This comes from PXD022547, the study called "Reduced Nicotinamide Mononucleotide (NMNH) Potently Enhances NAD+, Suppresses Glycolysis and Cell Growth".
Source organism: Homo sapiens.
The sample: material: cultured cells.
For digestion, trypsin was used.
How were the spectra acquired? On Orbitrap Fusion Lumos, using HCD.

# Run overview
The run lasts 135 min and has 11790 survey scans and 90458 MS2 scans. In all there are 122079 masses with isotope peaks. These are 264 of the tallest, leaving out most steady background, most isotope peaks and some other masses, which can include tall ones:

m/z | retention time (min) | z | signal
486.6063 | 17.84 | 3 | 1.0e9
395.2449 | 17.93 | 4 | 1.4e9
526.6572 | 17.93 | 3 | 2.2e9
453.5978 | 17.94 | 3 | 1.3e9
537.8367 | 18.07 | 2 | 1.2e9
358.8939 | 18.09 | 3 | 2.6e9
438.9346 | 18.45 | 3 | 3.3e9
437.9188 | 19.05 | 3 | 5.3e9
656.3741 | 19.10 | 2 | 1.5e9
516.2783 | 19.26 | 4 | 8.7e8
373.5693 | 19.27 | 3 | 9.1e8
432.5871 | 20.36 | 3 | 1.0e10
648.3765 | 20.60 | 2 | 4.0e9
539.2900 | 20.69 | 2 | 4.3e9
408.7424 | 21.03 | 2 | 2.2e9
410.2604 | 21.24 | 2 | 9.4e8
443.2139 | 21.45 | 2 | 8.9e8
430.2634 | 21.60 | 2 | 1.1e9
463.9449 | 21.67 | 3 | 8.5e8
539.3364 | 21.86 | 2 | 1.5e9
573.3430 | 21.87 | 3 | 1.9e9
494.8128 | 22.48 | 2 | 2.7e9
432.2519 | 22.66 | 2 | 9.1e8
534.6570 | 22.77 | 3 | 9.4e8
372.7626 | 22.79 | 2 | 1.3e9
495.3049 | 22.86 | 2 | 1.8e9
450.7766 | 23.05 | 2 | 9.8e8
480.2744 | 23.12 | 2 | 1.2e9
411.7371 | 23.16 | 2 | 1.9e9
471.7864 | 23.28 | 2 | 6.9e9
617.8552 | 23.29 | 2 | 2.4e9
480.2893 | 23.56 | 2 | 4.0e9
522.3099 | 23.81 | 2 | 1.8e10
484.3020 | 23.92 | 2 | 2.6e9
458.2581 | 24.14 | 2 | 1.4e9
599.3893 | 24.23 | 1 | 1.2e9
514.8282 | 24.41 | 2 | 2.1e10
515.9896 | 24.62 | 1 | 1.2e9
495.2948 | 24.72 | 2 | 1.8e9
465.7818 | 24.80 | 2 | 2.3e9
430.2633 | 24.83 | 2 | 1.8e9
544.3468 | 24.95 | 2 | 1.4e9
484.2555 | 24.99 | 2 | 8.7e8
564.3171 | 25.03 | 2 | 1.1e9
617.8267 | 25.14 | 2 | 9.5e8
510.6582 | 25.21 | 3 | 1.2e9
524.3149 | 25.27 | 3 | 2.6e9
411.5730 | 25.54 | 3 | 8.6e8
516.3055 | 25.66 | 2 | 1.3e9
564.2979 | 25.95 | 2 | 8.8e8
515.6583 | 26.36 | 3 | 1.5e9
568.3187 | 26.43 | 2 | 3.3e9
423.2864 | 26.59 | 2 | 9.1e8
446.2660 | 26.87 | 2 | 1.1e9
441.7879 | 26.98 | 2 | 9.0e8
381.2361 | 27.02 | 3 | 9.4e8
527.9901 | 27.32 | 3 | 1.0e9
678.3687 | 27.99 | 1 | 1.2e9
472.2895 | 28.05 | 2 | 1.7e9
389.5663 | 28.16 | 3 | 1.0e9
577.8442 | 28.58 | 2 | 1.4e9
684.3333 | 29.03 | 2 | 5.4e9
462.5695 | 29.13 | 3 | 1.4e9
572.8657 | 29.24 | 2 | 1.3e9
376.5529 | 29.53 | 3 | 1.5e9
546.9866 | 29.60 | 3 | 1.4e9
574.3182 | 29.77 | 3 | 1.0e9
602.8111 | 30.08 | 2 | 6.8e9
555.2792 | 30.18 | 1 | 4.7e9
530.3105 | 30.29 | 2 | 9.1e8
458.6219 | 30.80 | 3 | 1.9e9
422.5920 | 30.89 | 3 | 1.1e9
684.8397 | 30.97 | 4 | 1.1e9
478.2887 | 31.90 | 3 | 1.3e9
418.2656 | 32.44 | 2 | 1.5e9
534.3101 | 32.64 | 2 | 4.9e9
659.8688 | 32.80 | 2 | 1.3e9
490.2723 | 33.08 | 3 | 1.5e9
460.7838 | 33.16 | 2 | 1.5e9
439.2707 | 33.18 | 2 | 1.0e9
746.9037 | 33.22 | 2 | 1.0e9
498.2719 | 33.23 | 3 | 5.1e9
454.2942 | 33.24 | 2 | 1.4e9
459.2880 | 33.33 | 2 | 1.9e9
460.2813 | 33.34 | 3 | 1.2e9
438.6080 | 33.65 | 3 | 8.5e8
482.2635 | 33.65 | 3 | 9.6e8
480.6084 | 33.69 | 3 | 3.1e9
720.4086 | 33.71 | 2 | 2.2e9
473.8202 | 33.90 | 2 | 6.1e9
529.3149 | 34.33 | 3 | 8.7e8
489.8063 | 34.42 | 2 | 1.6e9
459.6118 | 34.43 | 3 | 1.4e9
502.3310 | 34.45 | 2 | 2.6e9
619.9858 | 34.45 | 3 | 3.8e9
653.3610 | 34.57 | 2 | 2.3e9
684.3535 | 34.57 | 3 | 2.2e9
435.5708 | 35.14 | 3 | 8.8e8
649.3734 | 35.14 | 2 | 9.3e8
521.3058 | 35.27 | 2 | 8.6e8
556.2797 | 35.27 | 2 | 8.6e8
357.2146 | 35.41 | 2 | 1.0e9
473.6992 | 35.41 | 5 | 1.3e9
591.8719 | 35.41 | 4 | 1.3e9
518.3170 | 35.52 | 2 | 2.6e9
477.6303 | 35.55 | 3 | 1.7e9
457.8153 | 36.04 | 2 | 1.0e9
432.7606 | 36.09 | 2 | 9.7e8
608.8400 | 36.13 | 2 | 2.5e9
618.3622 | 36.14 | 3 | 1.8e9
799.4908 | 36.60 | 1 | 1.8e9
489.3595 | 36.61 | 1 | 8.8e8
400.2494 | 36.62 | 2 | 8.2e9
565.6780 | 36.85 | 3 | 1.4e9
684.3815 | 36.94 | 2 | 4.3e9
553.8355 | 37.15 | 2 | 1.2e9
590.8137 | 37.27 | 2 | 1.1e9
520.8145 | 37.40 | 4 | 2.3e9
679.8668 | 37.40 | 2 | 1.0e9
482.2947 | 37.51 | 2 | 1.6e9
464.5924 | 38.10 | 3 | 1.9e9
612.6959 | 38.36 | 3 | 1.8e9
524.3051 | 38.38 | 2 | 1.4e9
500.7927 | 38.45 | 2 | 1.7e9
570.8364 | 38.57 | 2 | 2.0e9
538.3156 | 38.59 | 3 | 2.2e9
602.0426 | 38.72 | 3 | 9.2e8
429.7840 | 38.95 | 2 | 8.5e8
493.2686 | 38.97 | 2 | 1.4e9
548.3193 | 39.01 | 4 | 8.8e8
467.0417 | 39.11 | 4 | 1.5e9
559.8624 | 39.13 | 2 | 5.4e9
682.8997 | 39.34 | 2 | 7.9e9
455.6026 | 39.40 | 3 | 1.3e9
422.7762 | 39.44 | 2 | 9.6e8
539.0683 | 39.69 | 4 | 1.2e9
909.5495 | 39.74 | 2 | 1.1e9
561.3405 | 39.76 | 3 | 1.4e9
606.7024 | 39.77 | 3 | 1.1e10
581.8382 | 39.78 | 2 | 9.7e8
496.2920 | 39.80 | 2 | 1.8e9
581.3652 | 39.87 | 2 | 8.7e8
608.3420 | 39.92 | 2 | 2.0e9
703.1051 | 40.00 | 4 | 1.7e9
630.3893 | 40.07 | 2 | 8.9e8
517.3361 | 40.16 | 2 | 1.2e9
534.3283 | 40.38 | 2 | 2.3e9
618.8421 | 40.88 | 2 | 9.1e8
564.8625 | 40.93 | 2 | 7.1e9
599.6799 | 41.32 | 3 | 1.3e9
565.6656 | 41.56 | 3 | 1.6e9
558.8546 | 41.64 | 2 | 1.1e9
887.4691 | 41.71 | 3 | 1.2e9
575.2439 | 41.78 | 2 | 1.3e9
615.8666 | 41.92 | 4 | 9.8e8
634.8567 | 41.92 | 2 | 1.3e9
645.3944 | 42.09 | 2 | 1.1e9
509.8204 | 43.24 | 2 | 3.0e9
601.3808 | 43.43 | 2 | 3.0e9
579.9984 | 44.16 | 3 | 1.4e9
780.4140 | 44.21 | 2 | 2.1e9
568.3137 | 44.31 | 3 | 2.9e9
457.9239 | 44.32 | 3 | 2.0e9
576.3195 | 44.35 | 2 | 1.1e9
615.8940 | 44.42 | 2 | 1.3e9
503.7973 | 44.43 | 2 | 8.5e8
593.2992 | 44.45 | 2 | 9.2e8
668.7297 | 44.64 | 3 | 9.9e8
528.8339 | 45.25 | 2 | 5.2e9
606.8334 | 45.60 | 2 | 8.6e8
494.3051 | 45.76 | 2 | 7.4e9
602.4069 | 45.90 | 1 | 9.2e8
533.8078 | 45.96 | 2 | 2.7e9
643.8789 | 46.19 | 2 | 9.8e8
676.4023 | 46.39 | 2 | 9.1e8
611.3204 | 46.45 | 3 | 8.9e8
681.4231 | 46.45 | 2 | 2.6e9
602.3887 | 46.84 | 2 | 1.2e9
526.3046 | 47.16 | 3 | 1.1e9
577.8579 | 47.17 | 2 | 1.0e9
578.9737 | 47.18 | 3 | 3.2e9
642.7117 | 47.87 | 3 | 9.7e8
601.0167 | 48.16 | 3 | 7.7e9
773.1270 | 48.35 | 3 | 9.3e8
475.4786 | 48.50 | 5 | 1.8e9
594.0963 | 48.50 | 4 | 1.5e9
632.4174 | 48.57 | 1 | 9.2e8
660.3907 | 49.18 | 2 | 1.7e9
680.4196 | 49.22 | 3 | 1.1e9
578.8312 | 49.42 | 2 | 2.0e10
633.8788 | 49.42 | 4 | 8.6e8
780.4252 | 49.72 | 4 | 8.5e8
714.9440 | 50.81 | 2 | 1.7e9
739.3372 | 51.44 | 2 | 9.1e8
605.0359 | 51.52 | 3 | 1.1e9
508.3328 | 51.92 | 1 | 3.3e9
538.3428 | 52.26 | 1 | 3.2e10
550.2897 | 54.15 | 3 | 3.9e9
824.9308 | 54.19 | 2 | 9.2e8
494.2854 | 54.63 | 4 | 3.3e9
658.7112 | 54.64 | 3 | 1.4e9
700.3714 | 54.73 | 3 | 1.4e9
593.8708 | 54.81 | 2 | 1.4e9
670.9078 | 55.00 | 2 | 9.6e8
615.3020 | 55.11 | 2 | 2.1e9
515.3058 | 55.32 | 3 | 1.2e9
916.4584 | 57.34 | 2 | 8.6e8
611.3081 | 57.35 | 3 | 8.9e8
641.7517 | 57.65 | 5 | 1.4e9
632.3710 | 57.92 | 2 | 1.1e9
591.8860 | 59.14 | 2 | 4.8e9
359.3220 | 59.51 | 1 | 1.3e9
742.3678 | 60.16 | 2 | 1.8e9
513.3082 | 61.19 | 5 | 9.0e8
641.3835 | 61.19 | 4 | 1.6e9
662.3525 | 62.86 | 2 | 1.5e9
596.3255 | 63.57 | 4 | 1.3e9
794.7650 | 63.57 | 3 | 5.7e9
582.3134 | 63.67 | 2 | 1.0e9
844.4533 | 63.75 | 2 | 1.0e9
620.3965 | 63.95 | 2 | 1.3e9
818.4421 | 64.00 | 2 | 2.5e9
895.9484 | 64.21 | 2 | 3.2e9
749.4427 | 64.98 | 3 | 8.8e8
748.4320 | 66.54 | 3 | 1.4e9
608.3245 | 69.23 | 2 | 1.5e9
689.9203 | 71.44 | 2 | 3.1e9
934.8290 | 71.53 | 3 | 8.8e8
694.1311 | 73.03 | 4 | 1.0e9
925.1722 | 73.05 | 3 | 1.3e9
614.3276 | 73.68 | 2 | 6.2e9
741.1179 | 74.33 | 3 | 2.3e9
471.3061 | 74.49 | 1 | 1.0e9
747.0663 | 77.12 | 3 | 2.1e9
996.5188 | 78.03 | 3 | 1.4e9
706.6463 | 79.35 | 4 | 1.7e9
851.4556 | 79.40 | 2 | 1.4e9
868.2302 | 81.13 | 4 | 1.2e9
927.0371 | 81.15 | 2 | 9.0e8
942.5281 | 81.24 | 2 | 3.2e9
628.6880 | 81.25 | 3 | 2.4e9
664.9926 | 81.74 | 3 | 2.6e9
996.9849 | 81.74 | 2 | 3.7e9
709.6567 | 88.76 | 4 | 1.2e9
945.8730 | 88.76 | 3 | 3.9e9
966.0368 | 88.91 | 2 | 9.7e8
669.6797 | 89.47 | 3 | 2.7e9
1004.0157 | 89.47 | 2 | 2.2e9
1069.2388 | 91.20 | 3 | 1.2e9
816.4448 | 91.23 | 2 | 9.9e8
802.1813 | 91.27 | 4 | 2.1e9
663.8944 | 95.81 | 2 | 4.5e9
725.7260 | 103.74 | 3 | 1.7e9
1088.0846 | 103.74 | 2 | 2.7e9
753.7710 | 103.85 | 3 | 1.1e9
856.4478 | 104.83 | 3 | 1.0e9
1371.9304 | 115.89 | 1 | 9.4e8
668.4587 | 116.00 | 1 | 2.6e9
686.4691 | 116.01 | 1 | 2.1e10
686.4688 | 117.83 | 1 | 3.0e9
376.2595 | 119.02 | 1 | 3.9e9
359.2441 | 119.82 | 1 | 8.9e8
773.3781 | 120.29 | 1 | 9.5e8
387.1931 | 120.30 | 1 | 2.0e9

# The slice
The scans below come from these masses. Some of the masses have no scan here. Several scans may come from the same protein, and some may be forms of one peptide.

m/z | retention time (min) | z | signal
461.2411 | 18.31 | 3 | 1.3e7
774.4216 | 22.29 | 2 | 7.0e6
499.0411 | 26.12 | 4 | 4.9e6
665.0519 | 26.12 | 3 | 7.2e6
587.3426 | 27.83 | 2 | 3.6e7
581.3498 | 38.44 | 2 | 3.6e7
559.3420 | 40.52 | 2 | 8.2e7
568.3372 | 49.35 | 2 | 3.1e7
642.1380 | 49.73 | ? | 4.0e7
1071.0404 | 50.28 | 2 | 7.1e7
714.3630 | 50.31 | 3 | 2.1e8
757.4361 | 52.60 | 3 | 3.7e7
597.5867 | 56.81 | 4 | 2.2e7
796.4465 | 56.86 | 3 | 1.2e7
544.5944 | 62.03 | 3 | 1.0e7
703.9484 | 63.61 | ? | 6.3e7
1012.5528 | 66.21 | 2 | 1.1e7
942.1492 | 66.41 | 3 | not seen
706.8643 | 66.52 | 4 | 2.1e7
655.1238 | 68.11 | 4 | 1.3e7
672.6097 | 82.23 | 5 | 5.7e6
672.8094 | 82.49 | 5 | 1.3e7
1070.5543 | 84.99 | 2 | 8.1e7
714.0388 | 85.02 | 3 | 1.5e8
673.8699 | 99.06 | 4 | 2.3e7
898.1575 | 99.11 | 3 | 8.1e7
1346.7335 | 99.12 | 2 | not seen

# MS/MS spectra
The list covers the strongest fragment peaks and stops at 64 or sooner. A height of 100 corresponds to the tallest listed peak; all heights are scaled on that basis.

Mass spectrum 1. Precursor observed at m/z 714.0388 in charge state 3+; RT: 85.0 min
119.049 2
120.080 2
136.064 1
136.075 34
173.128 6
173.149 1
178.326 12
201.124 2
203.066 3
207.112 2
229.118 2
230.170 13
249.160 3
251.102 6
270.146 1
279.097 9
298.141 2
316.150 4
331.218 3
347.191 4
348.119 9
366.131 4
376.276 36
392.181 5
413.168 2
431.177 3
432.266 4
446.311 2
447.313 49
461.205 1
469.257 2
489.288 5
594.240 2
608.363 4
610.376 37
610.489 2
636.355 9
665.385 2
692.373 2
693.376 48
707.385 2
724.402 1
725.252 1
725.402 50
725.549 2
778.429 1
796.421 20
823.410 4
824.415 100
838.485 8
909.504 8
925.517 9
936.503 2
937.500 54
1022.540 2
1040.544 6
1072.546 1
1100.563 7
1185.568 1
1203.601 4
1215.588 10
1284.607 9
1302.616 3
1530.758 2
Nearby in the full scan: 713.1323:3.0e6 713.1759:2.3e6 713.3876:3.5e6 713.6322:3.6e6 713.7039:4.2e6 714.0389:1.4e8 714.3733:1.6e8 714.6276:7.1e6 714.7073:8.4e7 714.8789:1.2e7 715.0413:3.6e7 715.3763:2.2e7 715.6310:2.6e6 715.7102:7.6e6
Peptide matches: {"[TMT6plex]-TTGFGMIYDSLDYAK[TMT6plex]": "99%"}
Protein: Small ribosomal subunit protein eS24 (RPS24, P62847)
Annotation:
376.276	y1
447.313	y2
610.376	y3
725.402	y4
838.485	y5
925.517	y6
1040.544	y7
1203.601	y8
331.218	b1
432.266	b2
489.288	b3
636.355	b4
693.376	b5
824.415	b6
937.500	b7
1100.563	b8
1215.588	b9
1302.616	b10
707.385	y4-H2O
1022.540	y7-H2O
1284.607	b10-H2O
608.363	a4
665.385	a5
796.421	a6
909.504	a7
173.128	int(SL-CO)
201.124	int(SL)
203.066	int(DS)
229.118	int(LD)
251.102	int(YD-CO)
279.097	int(YD)
298.141	int(DSL-H2O)
316.150	int(DSL)
348.119	int(YDS-H2O)
366.131	int(YDS)
392.181	int(IYD)
431.177	int(DSLD)
120.080	immonium F
136.075	immonium Y
230.170	intact tag

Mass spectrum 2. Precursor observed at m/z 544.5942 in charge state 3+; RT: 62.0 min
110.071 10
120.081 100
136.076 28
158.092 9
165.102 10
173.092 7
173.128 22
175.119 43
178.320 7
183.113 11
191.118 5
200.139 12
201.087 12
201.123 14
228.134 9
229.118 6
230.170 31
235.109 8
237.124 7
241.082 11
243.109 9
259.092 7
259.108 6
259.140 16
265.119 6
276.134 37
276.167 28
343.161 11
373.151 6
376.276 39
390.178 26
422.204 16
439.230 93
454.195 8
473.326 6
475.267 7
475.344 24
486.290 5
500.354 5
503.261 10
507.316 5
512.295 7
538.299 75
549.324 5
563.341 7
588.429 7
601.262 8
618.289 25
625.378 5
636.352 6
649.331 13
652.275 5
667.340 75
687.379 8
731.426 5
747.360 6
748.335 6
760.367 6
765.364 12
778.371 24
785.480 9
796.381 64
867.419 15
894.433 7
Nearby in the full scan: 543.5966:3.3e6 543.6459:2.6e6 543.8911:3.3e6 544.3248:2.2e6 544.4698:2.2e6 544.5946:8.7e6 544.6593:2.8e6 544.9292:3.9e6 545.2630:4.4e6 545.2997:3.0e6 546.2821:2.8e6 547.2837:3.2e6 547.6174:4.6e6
Peptide matches: no peptide assigned

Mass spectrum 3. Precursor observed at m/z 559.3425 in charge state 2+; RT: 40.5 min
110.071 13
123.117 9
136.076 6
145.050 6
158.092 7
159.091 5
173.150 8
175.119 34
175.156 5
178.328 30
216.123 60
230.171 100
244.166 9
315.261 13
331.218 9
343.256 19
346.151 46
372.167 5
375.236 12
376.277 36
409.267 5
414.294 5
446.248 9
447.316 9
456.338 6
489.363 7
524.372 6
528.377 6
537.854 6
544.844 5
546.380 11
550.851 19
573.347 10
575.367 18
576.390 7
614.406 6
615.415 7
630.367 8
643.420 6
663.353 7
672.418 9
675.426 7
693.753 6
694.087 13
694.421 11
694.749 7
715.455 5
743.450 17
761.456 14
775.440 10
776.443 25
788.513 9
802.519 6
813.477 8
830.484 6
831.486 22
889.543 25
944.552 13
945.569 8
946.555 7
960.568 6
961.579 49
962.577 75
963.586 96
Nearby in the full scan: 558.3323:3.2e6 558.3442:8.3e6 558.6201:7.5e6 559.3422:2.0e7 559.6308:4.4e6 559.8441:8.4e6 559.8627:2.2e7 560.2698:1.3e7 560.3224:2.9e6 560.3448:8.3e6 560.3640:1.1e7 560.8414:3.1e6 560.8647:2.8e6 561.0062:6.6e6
Peptide matches: {"[TMT6plex]-ILASESIR": "85%"}
Protein: Protein ecdysoneless homolog (ECD, O95905)
Annotation:
175.119	y1
375.236	y3
775.440	y7
343.256	b1
456.338	b2
614.406	b4
743.450	b5
830.484	b6
158.092	y1-NH3
315.261	a1
715.455	a5
230.171	intact tag

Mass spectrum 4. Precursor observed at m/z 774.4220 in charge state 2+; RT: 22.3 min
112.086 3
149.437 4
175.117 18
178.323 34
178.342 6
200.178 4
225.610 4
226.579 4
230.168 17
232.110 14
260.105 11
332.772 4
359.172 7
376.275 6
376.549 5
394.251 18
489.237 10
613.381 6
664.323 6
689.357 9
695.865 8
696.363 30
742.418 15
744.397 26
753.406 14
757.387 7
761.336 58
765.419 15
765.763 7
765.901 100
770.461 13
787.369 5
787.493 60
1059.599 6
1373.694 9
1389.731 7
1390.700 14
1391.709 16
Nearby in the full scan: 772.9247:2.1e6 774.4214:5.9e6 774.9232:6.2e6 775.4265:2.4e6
Peptide matches: no reliable match

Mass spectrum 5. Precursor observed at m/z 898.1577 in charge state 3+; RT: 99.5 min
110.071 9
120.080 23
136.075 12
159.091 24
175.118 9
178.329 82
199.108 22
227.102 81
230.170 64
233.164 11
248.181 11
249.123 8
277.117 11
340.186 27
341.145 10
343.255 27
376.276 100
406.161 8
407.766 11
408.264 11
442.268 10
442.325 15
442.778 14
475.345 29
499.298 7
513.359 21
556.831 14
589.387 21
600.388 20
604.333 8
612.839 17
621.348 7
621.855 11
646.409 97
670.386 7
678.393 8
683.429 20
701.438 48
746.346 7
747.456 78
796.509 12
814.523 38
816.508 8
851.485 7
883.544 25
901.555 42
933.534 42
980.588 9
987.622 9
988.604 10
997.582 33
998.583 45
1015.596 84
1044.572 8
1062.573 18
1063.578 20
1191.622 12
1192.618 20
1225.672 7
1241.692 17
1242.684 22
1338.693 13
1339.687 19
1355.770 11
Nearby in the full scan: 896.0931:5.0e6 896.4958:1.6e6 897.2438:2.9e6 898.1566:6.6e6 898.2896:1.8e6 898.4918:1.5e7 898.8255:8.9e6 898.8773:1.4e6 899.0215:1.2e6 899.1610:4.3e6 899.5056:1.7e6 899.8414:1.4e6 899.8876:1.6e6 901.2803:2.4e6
Peptide matches: {"[TMT6plex]-IVASTLSNPELFEEWTGNVK[TMT6plex]": "99%"}
Protein: Aspartate aminotransferase, cytoplasmic (GOT1, P17174)
Annotation:
376.276	y1
475.345	y2
589.387	y3
646.409	y4
747.456	y5
933.534	y6
1062.573	y7
1191.622	y8
1338.693	y9
343.255	b1
442.325	b2
513.359	b3
600.388	b4
701.438	b5
814.523	b6
901.555	b7
1015.596	b8
1241.692	b10
1044.572	y7-H2O
683.429	b5-H2O
796.509	b6-H2O
883.544	b7-H2O
997.582	b8-H2O
199.108	int(PE-CO)
227.102	int(PE)
249.123	int(FE-CO)
277.117	int(FE)
340.186	int(PEL)
341.145	int(NPE)
406.161	int(FEE)
120.080	immonium F
159.091	immonium W
230.170	intact tag
1063.578	y7 isotope
1339.687	y9 isotope

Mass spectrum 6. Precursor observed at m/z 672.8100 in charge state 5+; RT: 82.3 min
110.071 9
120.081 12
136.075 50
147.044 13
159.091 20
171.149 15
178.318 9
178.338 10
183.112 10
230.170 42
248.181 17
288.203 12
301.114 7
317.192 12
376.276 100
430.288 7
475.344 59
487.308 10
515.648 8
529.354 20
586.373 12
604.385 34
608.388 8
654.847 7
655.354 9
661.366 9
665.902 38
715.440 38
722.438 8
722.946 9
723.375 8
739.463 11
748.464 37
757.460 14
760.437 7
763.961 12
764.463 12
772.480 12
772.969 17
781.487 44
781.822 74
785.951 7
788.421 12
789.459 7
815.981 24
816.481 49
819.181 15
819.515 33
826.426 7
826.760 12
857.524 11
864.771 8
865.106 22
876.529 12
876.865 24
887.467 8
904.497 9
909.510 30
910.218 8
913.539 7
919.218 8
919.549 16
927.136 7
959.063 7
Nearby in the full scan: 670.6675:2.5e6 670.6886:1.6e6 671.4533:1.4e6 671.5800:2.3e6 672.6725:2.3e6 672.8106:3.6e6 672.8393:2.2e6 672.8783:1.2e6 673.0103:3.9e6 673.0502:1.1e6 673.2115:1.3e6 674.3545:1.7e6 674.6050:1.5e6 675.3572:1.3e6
Peptide matches: {"[TMT6plex]-SLVLDTK[TMT6plex]DLTIEK[TMT6plex]VVIN[Deamidated]GQEVK[TMT6plex] picked at isotope +1": "85%"}
Protein: Leukotriene A-4 hydrolase (LTA4H, P09960)
Annotation:
376.276	y1
475.344	y2
604.385	y3
789.459	y5
904.497	y6
430.288	b2
529.354	b3
757.460	b5
608.388	b7++
665.902	b8++
722.438	b9++
772.969	b10++
715.440	b13+++
748.464	b14+++
781.487	b15+++
819.181	b16+++
857.524	b17+++
876.529	b18+++
919.218	b19+++
586.373	y3-H2O
887.467	y6-NH3
763.961	b10-H2O++
301.114	int(N[Deamidated]GQ)
487.308	int(EK[TMT6plex])
230.170	intact tag
722.946	b9++ isotope
764.463	b10-H2O++ isotope
781.822	b15+++ isotope
819.515	b16+++ isotope
876.865	b18+++ isotope
919.549	b19+++ isotope

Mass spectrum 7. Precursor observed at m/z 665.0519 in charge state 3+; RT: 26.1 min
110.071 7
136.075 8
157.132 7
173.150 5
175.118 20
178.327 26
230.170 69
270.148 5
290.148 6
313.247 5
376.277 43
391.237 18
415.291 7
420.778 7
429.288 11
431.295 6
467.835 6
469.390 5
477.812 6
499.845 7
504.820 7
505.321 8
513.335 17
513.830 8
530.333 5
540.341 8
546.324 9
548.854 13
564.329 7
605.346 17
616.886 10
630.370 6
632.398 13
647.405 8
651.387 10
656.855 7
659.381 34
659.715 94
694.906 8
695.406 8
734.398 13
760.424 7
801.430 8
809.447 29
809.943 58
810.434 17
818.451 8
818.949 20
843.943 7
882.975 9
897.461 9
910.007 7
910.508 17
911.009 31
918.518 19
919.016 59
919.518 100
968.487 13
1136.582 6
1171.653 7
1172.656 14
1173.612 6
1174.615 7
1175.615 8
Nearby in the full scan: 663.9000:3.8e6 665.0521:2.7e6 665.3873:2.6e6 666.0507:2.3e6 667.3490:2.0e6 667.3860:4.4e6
Peptide matches: {"[TMT6plex]-RK[TMT6plex]NPAAYENDK[TMT6plex]": "99%"}
Protein: Cytochrome b-c1 complex subunit 8 (UQCRQ, O14949)
Annotation:
376.277	y1
605.346	y3
734.398	y4
897.461	y5
968.487	y6
1136.582	y8
429.288	b3++
477.812	b4++
513.335	b5++
548.854	b6++
694.906	b8++
809.447	b10++
420.778	b3-NH3++
504.820	b5-NH3++
540.341	b6-NH3++
659.381	precursor-NH3+++
136.075	immonium Y
230.170	intact tag
505.321	b5-NH3++ isotope
695.406	b8++ isotope

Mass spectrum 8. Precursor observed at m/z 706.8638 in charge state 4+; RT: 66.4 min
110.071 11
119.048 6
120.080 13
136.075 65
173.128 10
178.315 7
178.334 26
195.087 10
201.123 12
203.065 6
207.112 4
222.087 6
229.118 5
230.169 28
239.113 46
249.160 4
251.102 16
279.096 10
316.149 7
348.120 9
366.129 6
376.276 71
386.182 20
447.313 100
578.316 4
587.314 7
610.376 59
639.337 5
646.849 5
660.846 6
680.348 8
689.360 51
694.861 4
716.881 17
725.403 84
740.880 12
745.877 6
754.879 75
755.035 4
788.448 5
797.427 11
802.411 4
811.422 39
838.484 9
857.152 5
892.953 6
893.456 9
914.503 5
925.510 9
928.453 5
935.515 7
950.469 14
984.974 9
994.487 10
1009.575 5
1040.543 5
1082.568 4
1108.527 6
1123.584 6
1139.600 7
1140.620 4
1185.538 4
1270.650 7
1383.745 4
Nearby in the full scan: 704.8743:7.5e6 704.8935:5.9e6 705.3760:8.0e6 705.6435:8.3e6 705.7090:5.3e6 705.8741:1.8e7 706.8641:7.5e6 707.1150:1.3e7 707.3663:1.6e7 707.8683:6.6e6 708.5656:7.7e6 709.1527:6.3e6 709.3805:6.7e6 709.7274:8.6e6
Compared with scan 1, this peptide measures about 684.33 Da heavier. Recurring here: scan 1's y1, y2, y3, y4, y5, y6 and y7.
Peptide matches: {"THFGGGK[TMT6plex]TTGFGMIYDSLDYAK[TMT6plex]": "99%"}
Protein: Small ribosomal subunit protein eS24 (RPS24, P62847)
Annotation:
376.276	y1
447.313	y2
610.376	y3
725.403	y4
838.484	y5
925.510	y6
1040.543	y7
239.113	b2
386.182	b3
914.503	b7
587.314	b10++
660.846	b11++
689.360	b12++
754.879	b13++
811.422	b14++
892.953	b15++
950.469	b16++
680.348	b12-H2O++
745.877	b13-H2O++
802.411	b14-H2O++
984.974	b17-H2O++
173.128	int(SL-CO)
201.123	int(SL)
203.065	int(DS)
229.118	int(LD)
251.102	int(YD-CO)
279.096	int(YD)
316.149	int(DSL)
348.120	int(YDS-H2O)
366.129	int(YDS)
110.071	immonium H
120.080	immonium F
136.075	immonium Y
230.169	intact tag
893.456	b15++ isotope

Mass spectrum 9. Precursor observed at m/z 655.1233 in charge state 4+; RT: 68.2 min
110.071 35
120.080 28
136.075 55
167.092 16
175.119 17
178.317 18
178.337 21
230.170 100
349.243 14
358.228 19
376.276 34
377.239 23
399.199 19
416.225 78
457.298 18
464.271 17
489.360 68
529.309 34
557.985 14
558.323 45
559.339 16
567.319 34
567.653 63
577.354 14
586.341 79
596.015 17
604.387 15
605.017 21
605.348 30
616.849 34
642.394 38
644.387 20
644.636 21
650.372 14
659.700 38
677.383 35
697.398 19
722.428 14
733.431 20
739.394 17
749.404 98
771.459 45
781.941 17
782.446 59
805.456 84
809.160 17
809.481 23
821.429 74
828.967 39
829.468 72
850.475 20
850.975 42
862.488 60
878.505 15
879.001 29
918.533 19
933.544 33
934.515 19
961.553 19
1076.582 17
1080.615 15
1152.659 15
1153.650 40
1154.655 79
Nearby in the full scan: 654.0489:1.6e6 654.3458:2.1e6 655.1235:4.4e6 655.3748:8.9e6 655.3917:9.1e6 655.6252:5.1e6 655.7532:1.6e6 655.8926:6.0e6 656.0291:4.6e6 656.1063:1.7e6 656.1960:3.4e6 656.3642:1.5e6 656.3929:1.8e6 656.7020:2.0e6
Peptide matches: {"[TMT6plex]-QVEYLVN[Deamidated]EK[TMT6plex]HIYLLPSGR": "99%"}
Protein: Aspartate aminotransferase, cytoplasmic (GOT1, P17174)
Annotation:
175.119	y1
416.225	y4
529.309	y5
642.394	y6
805.456	y7
918.533	y8
771.459	y11++
828.967	y12++
878.505	y13++
358.228	b1
457.298	b2
586.341	b3
749.404	b4
862.488	b5
961.553	b6
1076.582	b7
781.941	b9++
850.475	b10++
567.319	b10+++
605.017	b11+++
399.199	y4-NH3
739.394	int(N[Deamidated]EK[TMT6plex]H)
110.071	immonium H
136.075	immonium Y
230.170	intact tag
567.653	b10+++ isotope
605.348	b11+++ isotope
829.468	y12++ isotope
879.001	y13++ isotope

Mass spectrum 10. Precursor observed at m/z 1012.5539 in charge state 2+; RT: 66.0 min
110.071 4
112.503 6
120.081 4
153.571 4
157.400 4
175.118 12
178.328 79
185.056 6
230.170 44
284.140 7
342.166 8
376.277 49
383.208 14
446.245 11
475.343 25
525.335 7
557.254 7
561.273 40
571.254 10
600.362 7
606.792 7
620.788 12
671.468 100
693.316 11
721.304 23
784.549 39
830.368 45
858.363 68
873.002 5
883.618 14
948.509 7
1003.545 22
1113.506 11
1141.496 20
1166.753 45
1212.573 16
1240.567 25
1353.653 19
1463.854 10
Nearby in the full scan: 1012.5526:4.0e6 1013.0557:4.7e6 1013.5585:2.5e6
Peptide matches: {"[TMT6plex]-TDDC[Carbamidomethyl]HPWVLPVVK[TMT6plex]": "99%"}
Protein: Aspartate aminotransferase, cytoplasmic (GOT1, P17174)
Annotation:
376.277	y1
475.343	y2
671.468	y4
784.549	y5
883.618	y6
1166.753	y8
1463.854	y10
446.245	b2
561.273	b3
721.304	b4
858.363	b5
1141.496	b7
571.254	b7++
1240.567	b8
620.788	b8++
1353.653	b9
830.368	a5
1113.506	a7
1212.573	a8
1003.545	precursor-H2O++
284.140	int(PW)
383.208	int(PWV)
110.071	immonium H
230.170	intact tag

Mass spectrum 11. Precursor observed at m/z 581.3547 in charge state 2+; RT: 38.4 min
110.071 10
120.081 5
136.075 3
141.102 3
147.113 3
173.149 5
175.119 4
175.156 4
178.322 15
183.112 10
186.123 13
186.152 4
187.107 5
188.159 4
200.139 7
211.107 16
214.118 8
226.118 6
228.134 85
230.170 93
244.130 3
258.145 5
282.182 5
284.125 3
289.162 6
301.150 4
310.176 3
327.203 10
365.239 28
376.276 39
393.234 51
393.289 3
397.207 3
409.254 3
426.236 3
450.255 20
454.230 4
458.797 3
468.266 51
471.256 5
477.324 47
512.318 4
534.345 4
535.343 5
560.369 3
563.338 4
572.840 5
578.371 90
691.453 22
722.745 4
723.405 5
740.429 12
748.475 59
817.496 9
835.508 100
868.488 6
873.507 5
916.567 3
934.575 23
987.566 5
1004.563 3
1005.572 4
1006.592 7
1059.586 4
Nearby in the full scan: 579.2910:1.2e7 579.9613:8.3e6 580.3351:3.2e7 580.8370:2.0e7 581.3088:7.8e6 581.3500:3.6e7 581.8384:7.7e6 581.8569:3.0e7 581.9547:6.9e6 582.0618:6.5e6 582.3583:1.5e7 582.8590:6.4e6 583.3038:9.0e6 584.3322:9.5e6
Peptide matches: {"INVSGLTTK[TMT6plex]": "99%"}
Protein: Aspartate aminotransferase, cytoplasmic (GOT1, P17174)
Annotation:
376.276	y1
477.324	y2
578.371	y3
691.453	y4
748.475	y5
835.508	y6
934.575	y7
228.134	b2
327.203	b3
471.256	b5
817.496	y6-H2O
409.254	y6-H2O++
916.567	y7-H2O
211.107	b2-NH3
310.176	b3-NH3
397.207	b4-NH3
454.230	b5-NH3
200.139	a2
572.840	precursor-NH3++
186.123	int(NV-CO)
187.107	int(VS)
214.118	int(NV)
226.118	int(VSG-H2O)
244.130	int(VSG)
258.145	int(SGL)
301.150	int(NVS)
230.170	intact tag

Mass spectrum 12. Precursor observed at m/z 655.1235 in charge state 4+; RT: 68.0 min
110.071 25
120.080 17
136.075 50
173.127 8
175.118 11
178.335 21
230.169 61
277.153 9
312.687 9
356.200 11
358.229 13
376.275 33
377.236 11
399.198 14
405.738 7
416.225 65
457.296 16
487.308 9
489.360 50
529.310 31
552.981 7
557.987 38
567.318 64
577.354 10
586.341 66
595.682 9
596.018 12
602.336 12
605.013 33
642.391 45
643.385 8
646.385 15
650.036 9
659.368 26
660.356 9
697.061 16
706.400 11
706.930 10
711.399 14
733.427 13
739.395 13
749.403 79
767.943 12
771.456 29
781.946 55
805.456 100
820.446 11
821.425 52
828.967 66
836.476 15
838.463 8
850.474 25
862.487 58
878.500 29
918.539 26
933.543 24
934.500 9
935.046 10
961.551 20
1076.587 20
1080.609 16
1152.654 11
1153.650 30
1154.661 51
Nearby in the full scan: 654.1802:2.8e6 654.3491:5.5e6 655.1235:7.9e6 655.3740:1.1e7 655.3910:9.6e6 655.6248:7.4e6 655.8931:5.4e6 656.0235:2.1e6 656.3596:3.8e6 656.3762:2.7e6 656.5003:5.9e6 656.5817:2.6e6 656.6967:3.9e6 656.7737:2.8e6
Same precursor as scan 9 and at about the same time. Shared peaks include scan 9's y4, y5, y6, y7, y8, y11++, y12++ and y13++.
Peptide matches: {"[TMT6plex]-QVEYLVN[Deamidated]EK[TMT6plex]HIYLLPSGR": "99%"}
Protein: Aspartate aminotransferase, cytoplasmic (GOT1, P17174)
Annotation:
175.118	y1
416.225	y4
529.310	y5
642.391	y6
805.456	y7
918.539	y8
706.930	y10++
771.456	y11++
828.967	y12++
552.981	y12+++
878.500	y13++
935.046	y14++
358.229	b1
457.296	b2
586.341	b3
749.403	b4
862.487	b5
961.551	b6
1076.587	b7
781.946	b9++
850.474	b10++
567.318	b10+++
605.013	b11+++
659.368	b12+++
697.061	b13+++
399.198	y4-NH3
820.446	y12-NH3++
277.153	int(YL)
487.308	int(EK[TMT6plex])
602.336	int(N[Deamidated]EK[TMT6plex])
739.395	int(N[Deamidated]EK[TMT6plex]H)
110.071	immonium H
136.075	immonium Y
230.169	intact tag

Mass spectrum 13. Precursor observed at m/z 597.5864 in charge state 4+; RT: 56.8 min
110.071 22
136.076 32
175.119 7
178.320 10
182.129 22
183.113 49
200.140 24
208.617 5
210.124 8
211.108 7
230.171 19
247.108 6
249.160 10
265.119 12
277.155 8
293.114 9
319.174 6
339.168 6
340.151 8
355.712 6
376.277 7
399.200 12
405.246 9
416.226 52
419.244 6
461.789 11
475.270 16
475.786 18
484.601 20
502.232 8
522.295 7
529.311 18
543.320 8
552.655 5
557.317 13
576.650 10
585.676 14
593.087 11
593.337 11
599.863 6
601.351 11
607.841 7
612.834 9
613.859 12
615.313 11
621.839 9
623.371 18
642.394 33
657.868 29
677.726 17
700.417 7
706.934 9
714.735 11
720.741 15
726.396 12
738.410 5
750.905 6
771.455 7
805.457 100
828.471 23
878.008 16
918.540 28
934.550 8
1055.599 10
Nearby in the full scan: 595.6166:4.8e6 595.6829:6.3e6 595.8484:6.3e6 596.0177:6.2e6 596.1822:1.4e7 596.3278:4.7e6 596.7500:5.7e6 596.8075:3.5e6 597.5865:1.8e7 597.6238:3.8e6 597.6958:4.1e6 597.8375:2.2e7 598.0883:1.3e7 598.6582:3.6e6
Compared with scan 9, the neutral mass is about 230.15 Da lighter. Recurring here: that scan's y1, y4, y5, y6, y7, y8 and y11++.
Peptide matches: {"QVEYLVNEK[TMT6plex]HIYLLPSGR": "99%"}
Protein: Aspartate aminotransferase, cytoplasmic (GOT1, P17174)
Annotation:
175.119	y1
319.174	y3
416.226	y4
208.617	y4++
529.311	y5
642.394	y6
805.457	y7
918.540	y8
1055.599	y9
706.934	y10++
771.455	y11++
828.471	y12++
552.655	y12+++
878.008	y13++
585.676	y13+++
934.550	y14++
623.371	y14+++
677.726	y15+++
720.741	y16+++
738.410	b17+++
399.200	y4-NH3
210.124	b2-H2O
211.108	b2-NH3
339.168	b3-H2O
340.151	b3-NH3
502.232	b4-H2O
615.313	b5-H2O
657.868	b9-H2O++
726.396	b10-H2O++
200.140	a2
593.087	precursor-H2O++++
593.337	precursor-NH3++++
249.160	int(YL-CO)
265.119	int(EY-CO)
277.155	int(YL)
293.114	int(EY)
601.351	int(NEK[TMT6plex])
700.417	int(VNEK[TMT6plex])
110.071	immonium H
136.076	immonium Y
230.171	intact tag

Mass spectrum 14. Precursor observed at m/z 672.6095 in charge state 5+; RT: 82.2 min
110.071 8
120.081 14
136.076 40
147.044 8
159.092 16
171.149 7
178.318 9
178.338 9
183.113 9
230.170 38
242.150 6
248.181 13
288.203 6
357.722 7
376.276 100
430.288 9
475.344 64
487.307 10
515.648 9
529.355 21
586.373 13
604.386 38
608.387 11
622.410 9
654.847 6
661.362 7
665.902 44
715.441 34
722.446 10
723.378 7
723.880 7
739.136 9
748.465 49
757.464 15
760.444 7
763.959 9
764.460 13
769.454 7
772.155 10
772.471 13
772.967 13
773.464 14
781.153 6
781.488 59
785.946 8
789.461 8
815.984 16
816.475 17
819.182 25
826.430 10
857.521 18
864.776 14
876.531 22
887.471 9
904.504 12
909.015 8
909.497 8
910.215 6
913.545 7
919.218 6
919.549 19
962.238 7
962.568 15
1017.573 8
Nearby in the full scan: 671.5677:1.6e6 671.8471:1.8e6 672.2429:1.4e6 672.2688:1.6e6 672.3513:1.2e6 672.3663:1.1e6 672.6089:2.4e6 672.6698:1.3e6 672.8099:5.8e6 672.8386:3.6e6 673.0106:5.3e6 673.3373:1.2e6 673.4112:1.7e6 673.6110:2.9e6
Peptide matches: {"[TMT6plex]-SLVLDTK[TMT6plex]DLTIEK[TMT6plex]VVIN[Deamidated]GQEVK[TMT6plex]": "95%"}
Protein: Leukotriene A-4 hydrolase (LTA4H, P09960)
Annotation:
376.276	y1
475.344	y2
604.386	y3
789.461	y5
1017.573	y7
430.288	b2
529.355	b3
757.464	b5
608.387	b7++
665.902	b8++
722.446	b9++
772.967	b10++
715.441	b13+++
748.465	b14+++
781.488	b15+++
819.182	b16+++
857.521	b17+++
876.531	b18+++
919.218	b19+++
962.238	b20+++
586.373	y3-H2O
357.722	y4-H2O++
887.471	y6-NH3
763.959	b10-H2O++
764.460	b10-NH3++
487.307	int(EK[TMT6plex])
230.170	intact tag
773.464	b10++ isotope
919.549	b19+++ isotope
962.568	b20+++ isotope

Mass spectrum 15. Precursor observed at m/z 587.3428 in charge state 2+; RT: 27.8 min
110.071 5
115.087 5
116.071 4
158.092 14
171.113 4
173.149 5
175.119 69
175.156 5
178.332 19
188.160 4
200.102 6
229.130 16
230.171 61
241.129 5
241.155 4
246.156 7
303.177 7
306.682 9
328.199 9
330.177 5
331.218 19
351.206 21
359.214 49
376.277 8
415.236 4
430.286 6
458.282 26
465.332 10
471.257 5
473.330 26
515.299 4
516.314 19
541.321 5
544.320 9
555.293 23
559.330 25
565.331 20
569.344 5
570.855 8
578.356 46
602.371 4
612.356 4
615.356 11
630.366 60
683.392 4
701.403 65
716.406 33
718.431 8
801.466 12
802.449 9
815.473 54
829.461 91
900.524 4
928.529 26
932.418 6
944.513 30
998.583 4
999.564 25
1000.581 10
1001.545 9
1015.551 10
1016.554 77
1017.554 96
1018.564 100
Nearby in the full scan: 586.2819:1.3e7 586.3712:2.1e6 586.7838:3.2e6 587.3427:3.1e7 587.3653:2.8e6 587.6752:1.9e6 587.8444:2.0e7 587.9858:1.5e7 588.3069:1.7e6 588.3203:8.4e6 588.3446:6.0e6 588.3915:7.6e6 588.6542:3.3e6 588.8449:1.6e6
Peptide matches: {"[TMT6plex]-EVTAAQVAR": "99%"}
Protein: CCR4-NOT transcription complex subunit 1 (CNOT1, A5YKK6)
Annotation:
175.119	y1
246.156	y2
544.320	y5
615.356	y6
716.406	y7
815.473	y8
359.214	b1
458.282	b2
559.330	b3
630.366	b4
701.403	b5
829.461	b6
928.529	b7
999.564	b8
158.092	y1-NH3
229.130	y2-NH3
328.199	y3-NH3
541.321	b3-H2O
612.356	b4-H2O
683.392	b5-H2O
331.218	a1
430.286	a2
602.371	a4
801.466	a6
171.113	int(VA)
200.102	int(AQ)
230.171	intact tag

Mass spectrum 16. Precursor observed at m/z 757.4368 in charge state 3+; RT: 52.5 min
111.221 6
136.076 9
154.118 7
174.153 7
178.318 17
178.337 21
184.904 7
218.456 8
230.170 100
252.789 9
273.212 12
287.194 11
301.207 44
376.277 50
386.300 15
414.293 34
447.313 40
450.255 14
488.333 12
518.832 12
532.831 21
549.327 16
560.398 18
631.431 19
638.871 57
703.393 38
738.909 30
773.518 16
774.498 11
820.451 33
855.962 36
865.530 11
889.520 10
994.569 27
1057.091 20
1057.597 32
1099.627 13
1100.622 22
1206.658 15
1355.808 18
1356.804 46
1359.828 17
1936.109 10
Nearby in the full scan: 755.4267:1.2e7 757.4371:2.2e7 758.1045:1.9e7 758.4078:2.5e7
Peptide matches: {"[TMT6plex]-GYVAK[TMT6plex]SPDEAYAIAK[TMT6plex]": "99%"}
Protein: Succinate--CoA ligase [ADP-forming] subunit beta, mitochondrial (SUCLA2, Q9P2R7)
Annotation:
376.277	y1
447.313	y2
560.398	y3
631.431	y4
865.530	y6
994.569	y7
1206.658	y9
287.194	b1
450.255	b2
549.327	b3
532.831	b6++
638.871	b8++
703.393	b9++
738.909	b10++
820.451	b11++
855.962	b12++
136.076	immonium Y
230.170	intact tag

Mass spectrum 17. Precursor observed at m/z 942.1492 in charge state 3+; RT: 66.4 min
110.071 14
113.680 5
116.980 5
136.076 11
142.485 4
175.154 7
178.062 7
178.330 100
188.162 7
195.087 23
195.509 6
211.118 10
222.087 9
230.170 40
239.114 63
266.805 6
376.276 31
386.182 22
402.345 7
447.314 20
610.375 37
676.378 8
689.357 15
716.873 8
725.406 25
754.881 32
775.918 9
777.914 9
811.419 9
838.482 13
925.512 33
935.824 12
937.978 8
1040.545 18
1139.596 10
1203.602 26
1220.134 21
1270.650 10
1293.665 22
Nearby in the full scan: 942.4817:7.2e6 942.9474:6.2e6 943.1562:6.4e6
The same neutral mass as scan 8, at another charge and at about the same time. The peaks in common include scan 8's b14++, y1, y2, y3, y4, y5, y6 and y7.
Peptide matches: {"THFGGGK[TMT6plex]TTGFGMIYDSLDYAK[TMT6plex]": "99%"}
Protein: Small ribosomal subunit protein eS24 (RPS24, P62847)
Annotation:
376.276	y1
447.314	y2
610.375	y3
725.406	y4
838.482	y5
925.512	y6
1040.545	y7
1203.602	y8
1220.134	y19++
1293.665	y20++
239.114	b2
386.182	b3
689.357	b12++
754.881	b13++
811.419	b14++
211.118	a2
110.071	immonium H
136.076	immonium Y
230.170	intact tag

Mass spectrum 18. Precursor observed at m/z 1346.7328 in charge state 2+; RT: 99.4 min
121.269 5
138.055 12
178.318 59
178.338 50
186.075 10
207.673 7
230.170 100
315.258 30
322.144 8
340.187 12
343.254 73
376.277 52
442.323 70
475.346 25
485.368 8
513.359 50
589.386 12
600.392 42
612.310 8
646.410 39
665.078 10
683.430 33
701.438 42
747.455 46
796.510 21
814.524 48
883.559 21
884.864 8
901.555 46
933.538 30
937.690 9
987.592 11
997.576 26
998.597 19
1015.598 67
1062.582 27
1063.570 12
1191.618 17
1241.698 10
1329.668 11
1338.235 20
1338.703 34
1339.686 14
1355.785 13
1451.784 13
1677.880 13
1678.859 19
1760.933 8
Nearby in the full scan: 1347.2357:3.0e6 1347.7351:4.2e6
The same neutral mass as scan 5, in a different charge state and at about the same time. The peaks in common include scan 5's y2, y3, y4, y5, y6, y7, y8 and y9.
Peptide matches: {"[TMT6plex]-IVASTLSNPELFEEWTGNVK[TMT6plex]": "99%"}
Protein: Aspartate aminotransferase, cytoplasmic (GOT1, P17174)
Annotation:
376.277	y1
475.346	y2
589.386	y3
646.410	y4
747.455	y5
933.538	y6
1062.582	y7
1191.618	y8
1338.703	y9
1451.784	y10
1677.880	y12
343.254	b1
442.323	b2
513.359	b3
600.392	b4
701.438	b5
814.524	b6
901.555	b7
1015.598	b8
1241.698	b10
683.430	b5-H2O
796.510	b6-H2O
883.559	b7-H2O
997.576	b8-H2O
315.258	a1
485.368	a3
1338.235	precursor-NH3++
340.187	int(PEL)
230.170	intact tag

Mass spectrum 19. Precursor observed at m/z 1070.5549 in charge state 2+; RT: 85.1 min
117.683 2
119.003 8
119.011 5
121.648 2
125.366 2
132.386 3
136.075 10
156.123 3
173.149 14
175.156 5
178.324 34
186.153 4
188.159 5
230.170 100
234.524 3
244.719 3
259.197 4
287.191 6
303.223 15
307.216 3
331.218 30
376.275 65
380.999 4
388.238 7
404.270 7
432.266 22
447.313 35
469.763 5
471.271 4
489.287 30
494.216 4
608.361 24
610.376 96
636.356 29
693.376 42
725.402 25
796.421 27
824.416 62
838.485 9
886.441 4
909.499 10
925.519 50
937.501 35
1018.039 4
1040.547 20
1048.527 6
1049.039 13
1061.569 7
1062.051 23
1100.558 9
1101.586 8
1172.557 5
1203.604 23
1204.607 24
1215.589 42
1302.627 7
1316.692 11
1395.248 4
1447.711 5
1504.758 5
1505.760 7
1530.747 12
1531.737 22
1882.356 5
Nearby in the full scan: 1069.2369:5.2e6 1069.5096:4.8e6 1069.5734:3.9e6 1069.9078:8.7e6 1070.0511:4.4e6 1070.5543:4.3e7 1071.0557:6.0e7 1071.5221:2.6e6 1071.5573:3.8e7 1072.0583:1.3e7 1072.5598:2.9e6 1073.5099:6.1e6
Same neutral mass as scan 1, in a different charge state and at about the same time. Shared peaks include that scan's y1, y2, y3, y4, y5, y6, y7 and y8.
Peptide matches: {"[TMT6plex]-TTGFGMIYDSLDYAK[TMT6plex]": "99%"}
Protein: Small ribosomal subunit protein eS24 (RPS24, P62847)
Annotation:
376.275	y1
447.313	y2
610.376	y3
725.402	y4
838.485	y5
925.519	y6
1040.547	y7
1203.604	y8
1316.692	y9
1504.758	y11
331.218	b1
432.266	b2
489.287	b3
636.356	b4
693.376	b5
824.416	b6
937.501	b7
1100.558	b8
1215.589	b9
1302.627	b10
1530.747	b12
471.271	b3-H2O
303.223	a1
404.270	a2
608.361	a4
796.421	a6
1062.051	precursor-NH3++
136.075	immonium Y
230.170	intact tag
1204.607	y8 isotope
1505.760	y11 isotope

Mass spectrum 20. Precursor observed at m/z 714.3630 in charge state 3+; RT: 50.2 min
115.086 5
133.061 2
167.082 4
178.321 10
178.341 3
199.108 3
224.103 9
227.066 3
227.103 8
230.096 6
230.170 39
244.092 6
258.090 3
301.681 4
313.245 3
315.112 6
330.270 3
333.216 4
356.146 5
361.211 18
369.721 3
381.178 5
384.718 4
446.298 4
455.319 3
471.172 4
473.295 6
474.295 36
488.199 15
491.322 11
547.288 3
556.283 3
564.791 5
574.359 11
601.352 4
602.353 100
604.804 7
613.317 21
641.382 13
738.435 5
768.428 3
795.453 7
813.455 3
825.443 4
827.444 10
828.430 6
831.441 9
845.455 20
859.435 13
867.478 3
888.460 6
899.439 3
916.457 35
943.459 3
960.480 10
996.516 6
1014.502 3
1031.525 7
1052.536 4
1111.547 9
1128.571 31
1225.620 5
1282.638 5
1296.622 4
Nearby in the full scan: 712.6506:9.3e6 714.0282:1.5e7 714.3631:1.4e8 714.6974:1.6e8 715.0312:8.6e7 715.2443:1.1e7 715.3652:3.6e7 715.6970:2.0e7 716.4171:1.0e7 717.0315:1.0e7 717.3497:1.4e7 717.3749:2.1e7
Peptide matches: {"[TMT6plex]-MLQPC[Carbamidomethyl]GPPADK[TMT6plex]PEEN": "99%"}
Protein: Splicing factor 3B subunit 5 (SF3B5, Q9BWJ5)
Annotation:
133.061	y1
488.199	y4
845.455	y5
960.480	y6
1031.525	y7
1128.571	y8
564.791	y8++
1225.620	y9
613.317	y9++
1282.638	y10
361.211	b1
474.295	b2
602.353	b3
859.435	b5
916.457	b6
1296.622	b10
827.444	b11++
244.092	y2-H2O
471.172	y4-NH3
828.430	y5-NH3
943.459	y6-NH3
1014.502	y7-NH3
1111.547	y8-NH3
556.283	y8-NH3++
604.804	y9-NH3++
899.439	b6-NH3
333.216	a1
446.298	a2
574.359	a3
831.441	a5
888.460	a6
199.108	int(PE-CO)
227.103	int(PE)
230.096	int(PC[Carbamidomethyl]-CO)
258.090	int(PC[Carbamidomethyl])
315.112	int(PC[Carbamidomethyl]G)
356.146	int(PEE)
381.178	int(PPAD)
455.319	int(K[TMT6plex]P)
473.295	int(DK[TMT6plex])
641.382	int(PADK[TMT6plex])
738.435	int(PPADK[TMT6plex])
867.478	int(PADK[TMT6plex]PE)
230.170	intact tag

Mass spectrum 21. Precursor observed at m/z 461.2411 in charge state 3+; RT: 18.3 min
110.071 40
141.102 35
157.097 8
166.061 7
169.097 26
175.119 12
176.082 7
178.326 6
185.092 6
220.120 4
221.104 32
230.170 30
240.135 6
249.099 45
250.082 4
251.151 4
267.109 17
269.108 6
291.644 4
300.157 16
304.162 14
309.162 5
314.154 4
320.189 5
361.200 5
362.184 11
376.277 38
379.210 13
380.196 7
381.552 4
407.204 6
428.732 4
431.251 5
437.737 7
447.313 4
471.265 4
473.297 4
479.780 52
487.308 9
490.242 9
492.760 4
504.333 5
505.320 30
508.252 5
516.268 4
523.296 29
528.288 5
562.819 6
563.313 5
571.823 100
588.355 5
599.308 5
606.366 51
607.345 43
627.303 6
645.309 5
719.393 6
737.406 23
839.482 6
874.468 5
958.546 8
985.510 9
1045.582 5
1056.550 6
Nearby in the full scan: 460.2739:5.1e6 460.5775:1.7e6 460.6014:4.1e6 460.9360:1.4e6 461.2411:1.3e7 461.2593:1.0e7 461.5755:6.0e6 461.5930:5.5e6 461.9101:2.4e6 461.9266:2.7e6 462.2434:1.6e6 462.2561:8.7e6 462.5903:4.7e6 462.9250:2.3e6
Peptide matches: {"EHLQHMTEK[TMT6plex]": "99%"}
Protein: Succinate dehydrogenase assembly factor 2, mitochondrial (SDHAF2, Q9NX18)
Annotation:
376.277	y1
505.320	y2
606.366	y3
737.406	y4
874.468	y5
437.737	y5++
267.109	b2
380.196	b3
508.252	b4
645.309	b5
487.308	y2-H2O
588.355	y3-H2O
719.393	y4-H2O
428.732	y5-H2O++
492.760	y6-H2O++
249.099	b2-H2O
362.184	b3-H2O
490.242	b4-H2O
627.303	b5-H2O
314.154	b5-H2O++
379.210	int(HLQ)
516.268	int(HLQH)
110.071	immonium H
230.170	intact tag

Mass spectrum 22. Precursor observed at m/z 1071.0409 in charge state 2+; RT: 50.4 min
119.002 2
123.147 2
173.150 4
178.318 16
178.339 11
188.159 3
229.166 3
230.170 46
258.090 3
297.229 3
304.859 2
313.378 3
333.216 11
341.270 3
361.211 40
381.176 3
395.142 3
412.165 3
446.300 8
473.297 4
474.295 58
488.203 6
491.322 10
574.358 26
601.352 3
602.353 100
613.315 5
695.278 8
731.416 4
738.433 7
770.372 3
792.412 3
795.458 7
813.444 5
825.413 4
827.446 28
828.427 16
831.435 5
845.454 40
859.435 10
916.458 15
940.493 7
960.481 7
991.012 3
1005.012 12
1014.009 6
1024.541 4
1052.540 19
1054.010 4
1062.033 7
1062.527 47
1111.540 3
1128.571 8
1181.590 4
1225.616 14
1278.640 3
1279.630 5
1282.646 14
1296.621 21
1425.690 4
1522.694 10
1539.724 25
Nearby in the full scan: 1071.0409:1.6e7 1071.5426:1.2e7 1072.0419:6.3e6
The same neutral mass as scan 20, in a different charge state and at about the same time. The peaks in common include that scan's b11++, y4, y5, y6, y8, y9, y9++ and y10.
Peptide matches: {"[TMT6plex]-MLQPC[Carbamidomethyl]GPPADK[TMT6plex]PEEN": "99%"}
Protein: Splicing factor 3B subunit 5 (SF3B5, Q9BWJ5)
Annotation:
488.203	y4
845.454	y5
960.481	y6
1128.571	y8
1225.616	y9
613.315	y9++
1282.646	y10
1539.724	y12
770.372	y12++
361.211	b1
474.295	b2
602.353	b3
859.435	b5
916.458	b6
1181.590	b9
1296.621	b10
827.446	b11++
940.493	b13++
1005.012	b14++
828.427	y5-NH3
1111.540	y8-NH3
1522.694	y12-NH3
333.216	a1
446.300	a2
574.358	a3
831.435	a5
1062.033	precursor-H2O++
1062.527	precursor-NH3++
258.090	int(PC[Carbamidomethyl])
381.176	int(PPAD)
412.165	int(PC[Carbamidomethyl]GP)
738.433	int(PPADK[TMT6plex])
230.170	intact tag

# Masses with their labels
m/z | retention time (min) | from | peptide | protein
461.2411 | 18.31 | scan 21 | EHLQHMTEK[TMT6plex] | SDHAF2
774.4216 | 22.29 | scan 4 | unlabelled | -
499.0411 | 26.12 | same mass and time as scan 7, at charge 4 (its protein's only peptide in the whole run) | [TMT6plex]-RK[TMT6plex]NPAAYENDK[TMT6plex] | UQCRQ (rests on one peptide)
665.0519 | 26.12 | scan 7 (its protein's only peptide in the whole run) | [TMT6plex]-RK[TMT6plex]NPAAYENDK[TMT6plex] | UQCRQ (rests on one peptide)
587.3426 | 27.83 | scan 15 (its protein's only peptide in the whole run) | [TMT6plex]-EVTAAQVAR | CNOT1 (rests on one peptide)
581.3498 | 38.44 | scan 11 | INVSGLTTK[TMT6plex] | GOT1
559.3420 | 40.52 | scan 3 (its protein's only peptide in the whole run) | [TMT6plex]-ILASESIR | ECD (rests on one peptide)
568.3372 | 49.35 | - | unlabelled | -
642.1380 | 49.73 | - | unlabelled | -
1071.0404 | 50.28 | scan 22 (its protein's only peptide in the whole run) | [TMT6plex]-MLQPC[Carbamidomethyl]GPPADK[TMT6plex]PEEN | SF3B5 (rests on one peptide)
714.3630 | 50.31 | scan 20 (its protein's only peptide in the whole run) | [TMT6plex]-MLQPC[Carbamidomethyl]GPPADK[TMT6plex]PEEN | SF3B5 (rests on one peptide)
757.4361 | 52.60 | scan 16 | [TMT6plex]-GYVAK[TMT6plex]SPDEAYAIAK[TMT6plex] | SUCLA2
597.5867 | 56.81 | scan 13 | QVEYLVNEK[TMT6plex]HIYLLPSGR | GOT1
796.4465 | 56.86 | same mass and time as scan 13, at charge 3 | QVEYLVNEK[TMT6plex]HIYLLPSGR | GOT1
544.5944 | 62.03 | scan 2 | unlabelled | -
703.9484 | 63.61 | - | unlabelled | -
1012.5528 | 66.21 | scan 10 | [TMT6plex]-TDDC[Carbamidomethyl]HPWVLPVVK[TMT6plex] | GOT1
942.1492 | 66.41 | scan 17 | THFGGGK[TMT6plex]TTGFGMIYDSLDYAK[TMT6plex] | RPS24
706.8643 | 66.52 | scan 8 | THFGGGK[TMT6plex]TTGFGMIYDSLDYAK[TMT6plex] | RPS24
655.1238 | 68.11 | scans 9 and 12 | [TMT6plex]-QVEYLVN[Deamidated]EK[TMT6plex]HIYLLPSGR | GOT1
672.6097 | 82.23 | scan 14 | [TMT6plex]-SLVLDTK[TMT6plex]DLTIEK[TMT6plex]VVIN[Deamidated]GQEVK[TMT6plex] | LTA4H
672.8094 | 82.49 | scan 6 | [TMT6plex]-SLVLDTK[TMT6plex]DLTIEK[TMT6plex]VVIN[Deamidated]GQEVK[TMT6plex] picked at isotope +1 | LTA4H
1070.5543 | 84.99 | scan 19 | [TMT6plex]-TTGFGMIYDSLDYAK[TMT6plex] | RPS24
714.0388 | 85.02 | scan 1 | [TMT6plex]-TTGFGMIYDSLDYAK[TMT6plex] | RPS24
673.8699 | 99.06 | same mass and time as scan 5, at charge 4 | [TMT6plex]-IVASTLSNPELFEEWTGNVK[TMT6plex] | GOT1
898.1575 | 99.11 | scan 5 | [TMT6plex]-IVASTLSNPELFEEWTGNVK[TMT6plex] | GOT1
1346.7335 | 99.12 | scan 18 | [TMT6plex]-IVASTLSNPELFEEWTGNVK[TMT6plex] | GOT1

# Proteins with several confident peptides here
- Scans 1, 8, 17 and 19: 2 peptides of Small ribosomal subunit protein eS24 (RPS24, P62847). These scans cover residues 62-83 of its 133 residues.
- Scans 5, 9, 10, 11, 12, 13 and 18: 4 peptides of Aspartate aminotransferase, cytoplasmic (GOT1, P17174). These scans cover residues 43-55, 306-325 and 370-396 of its 413 residues.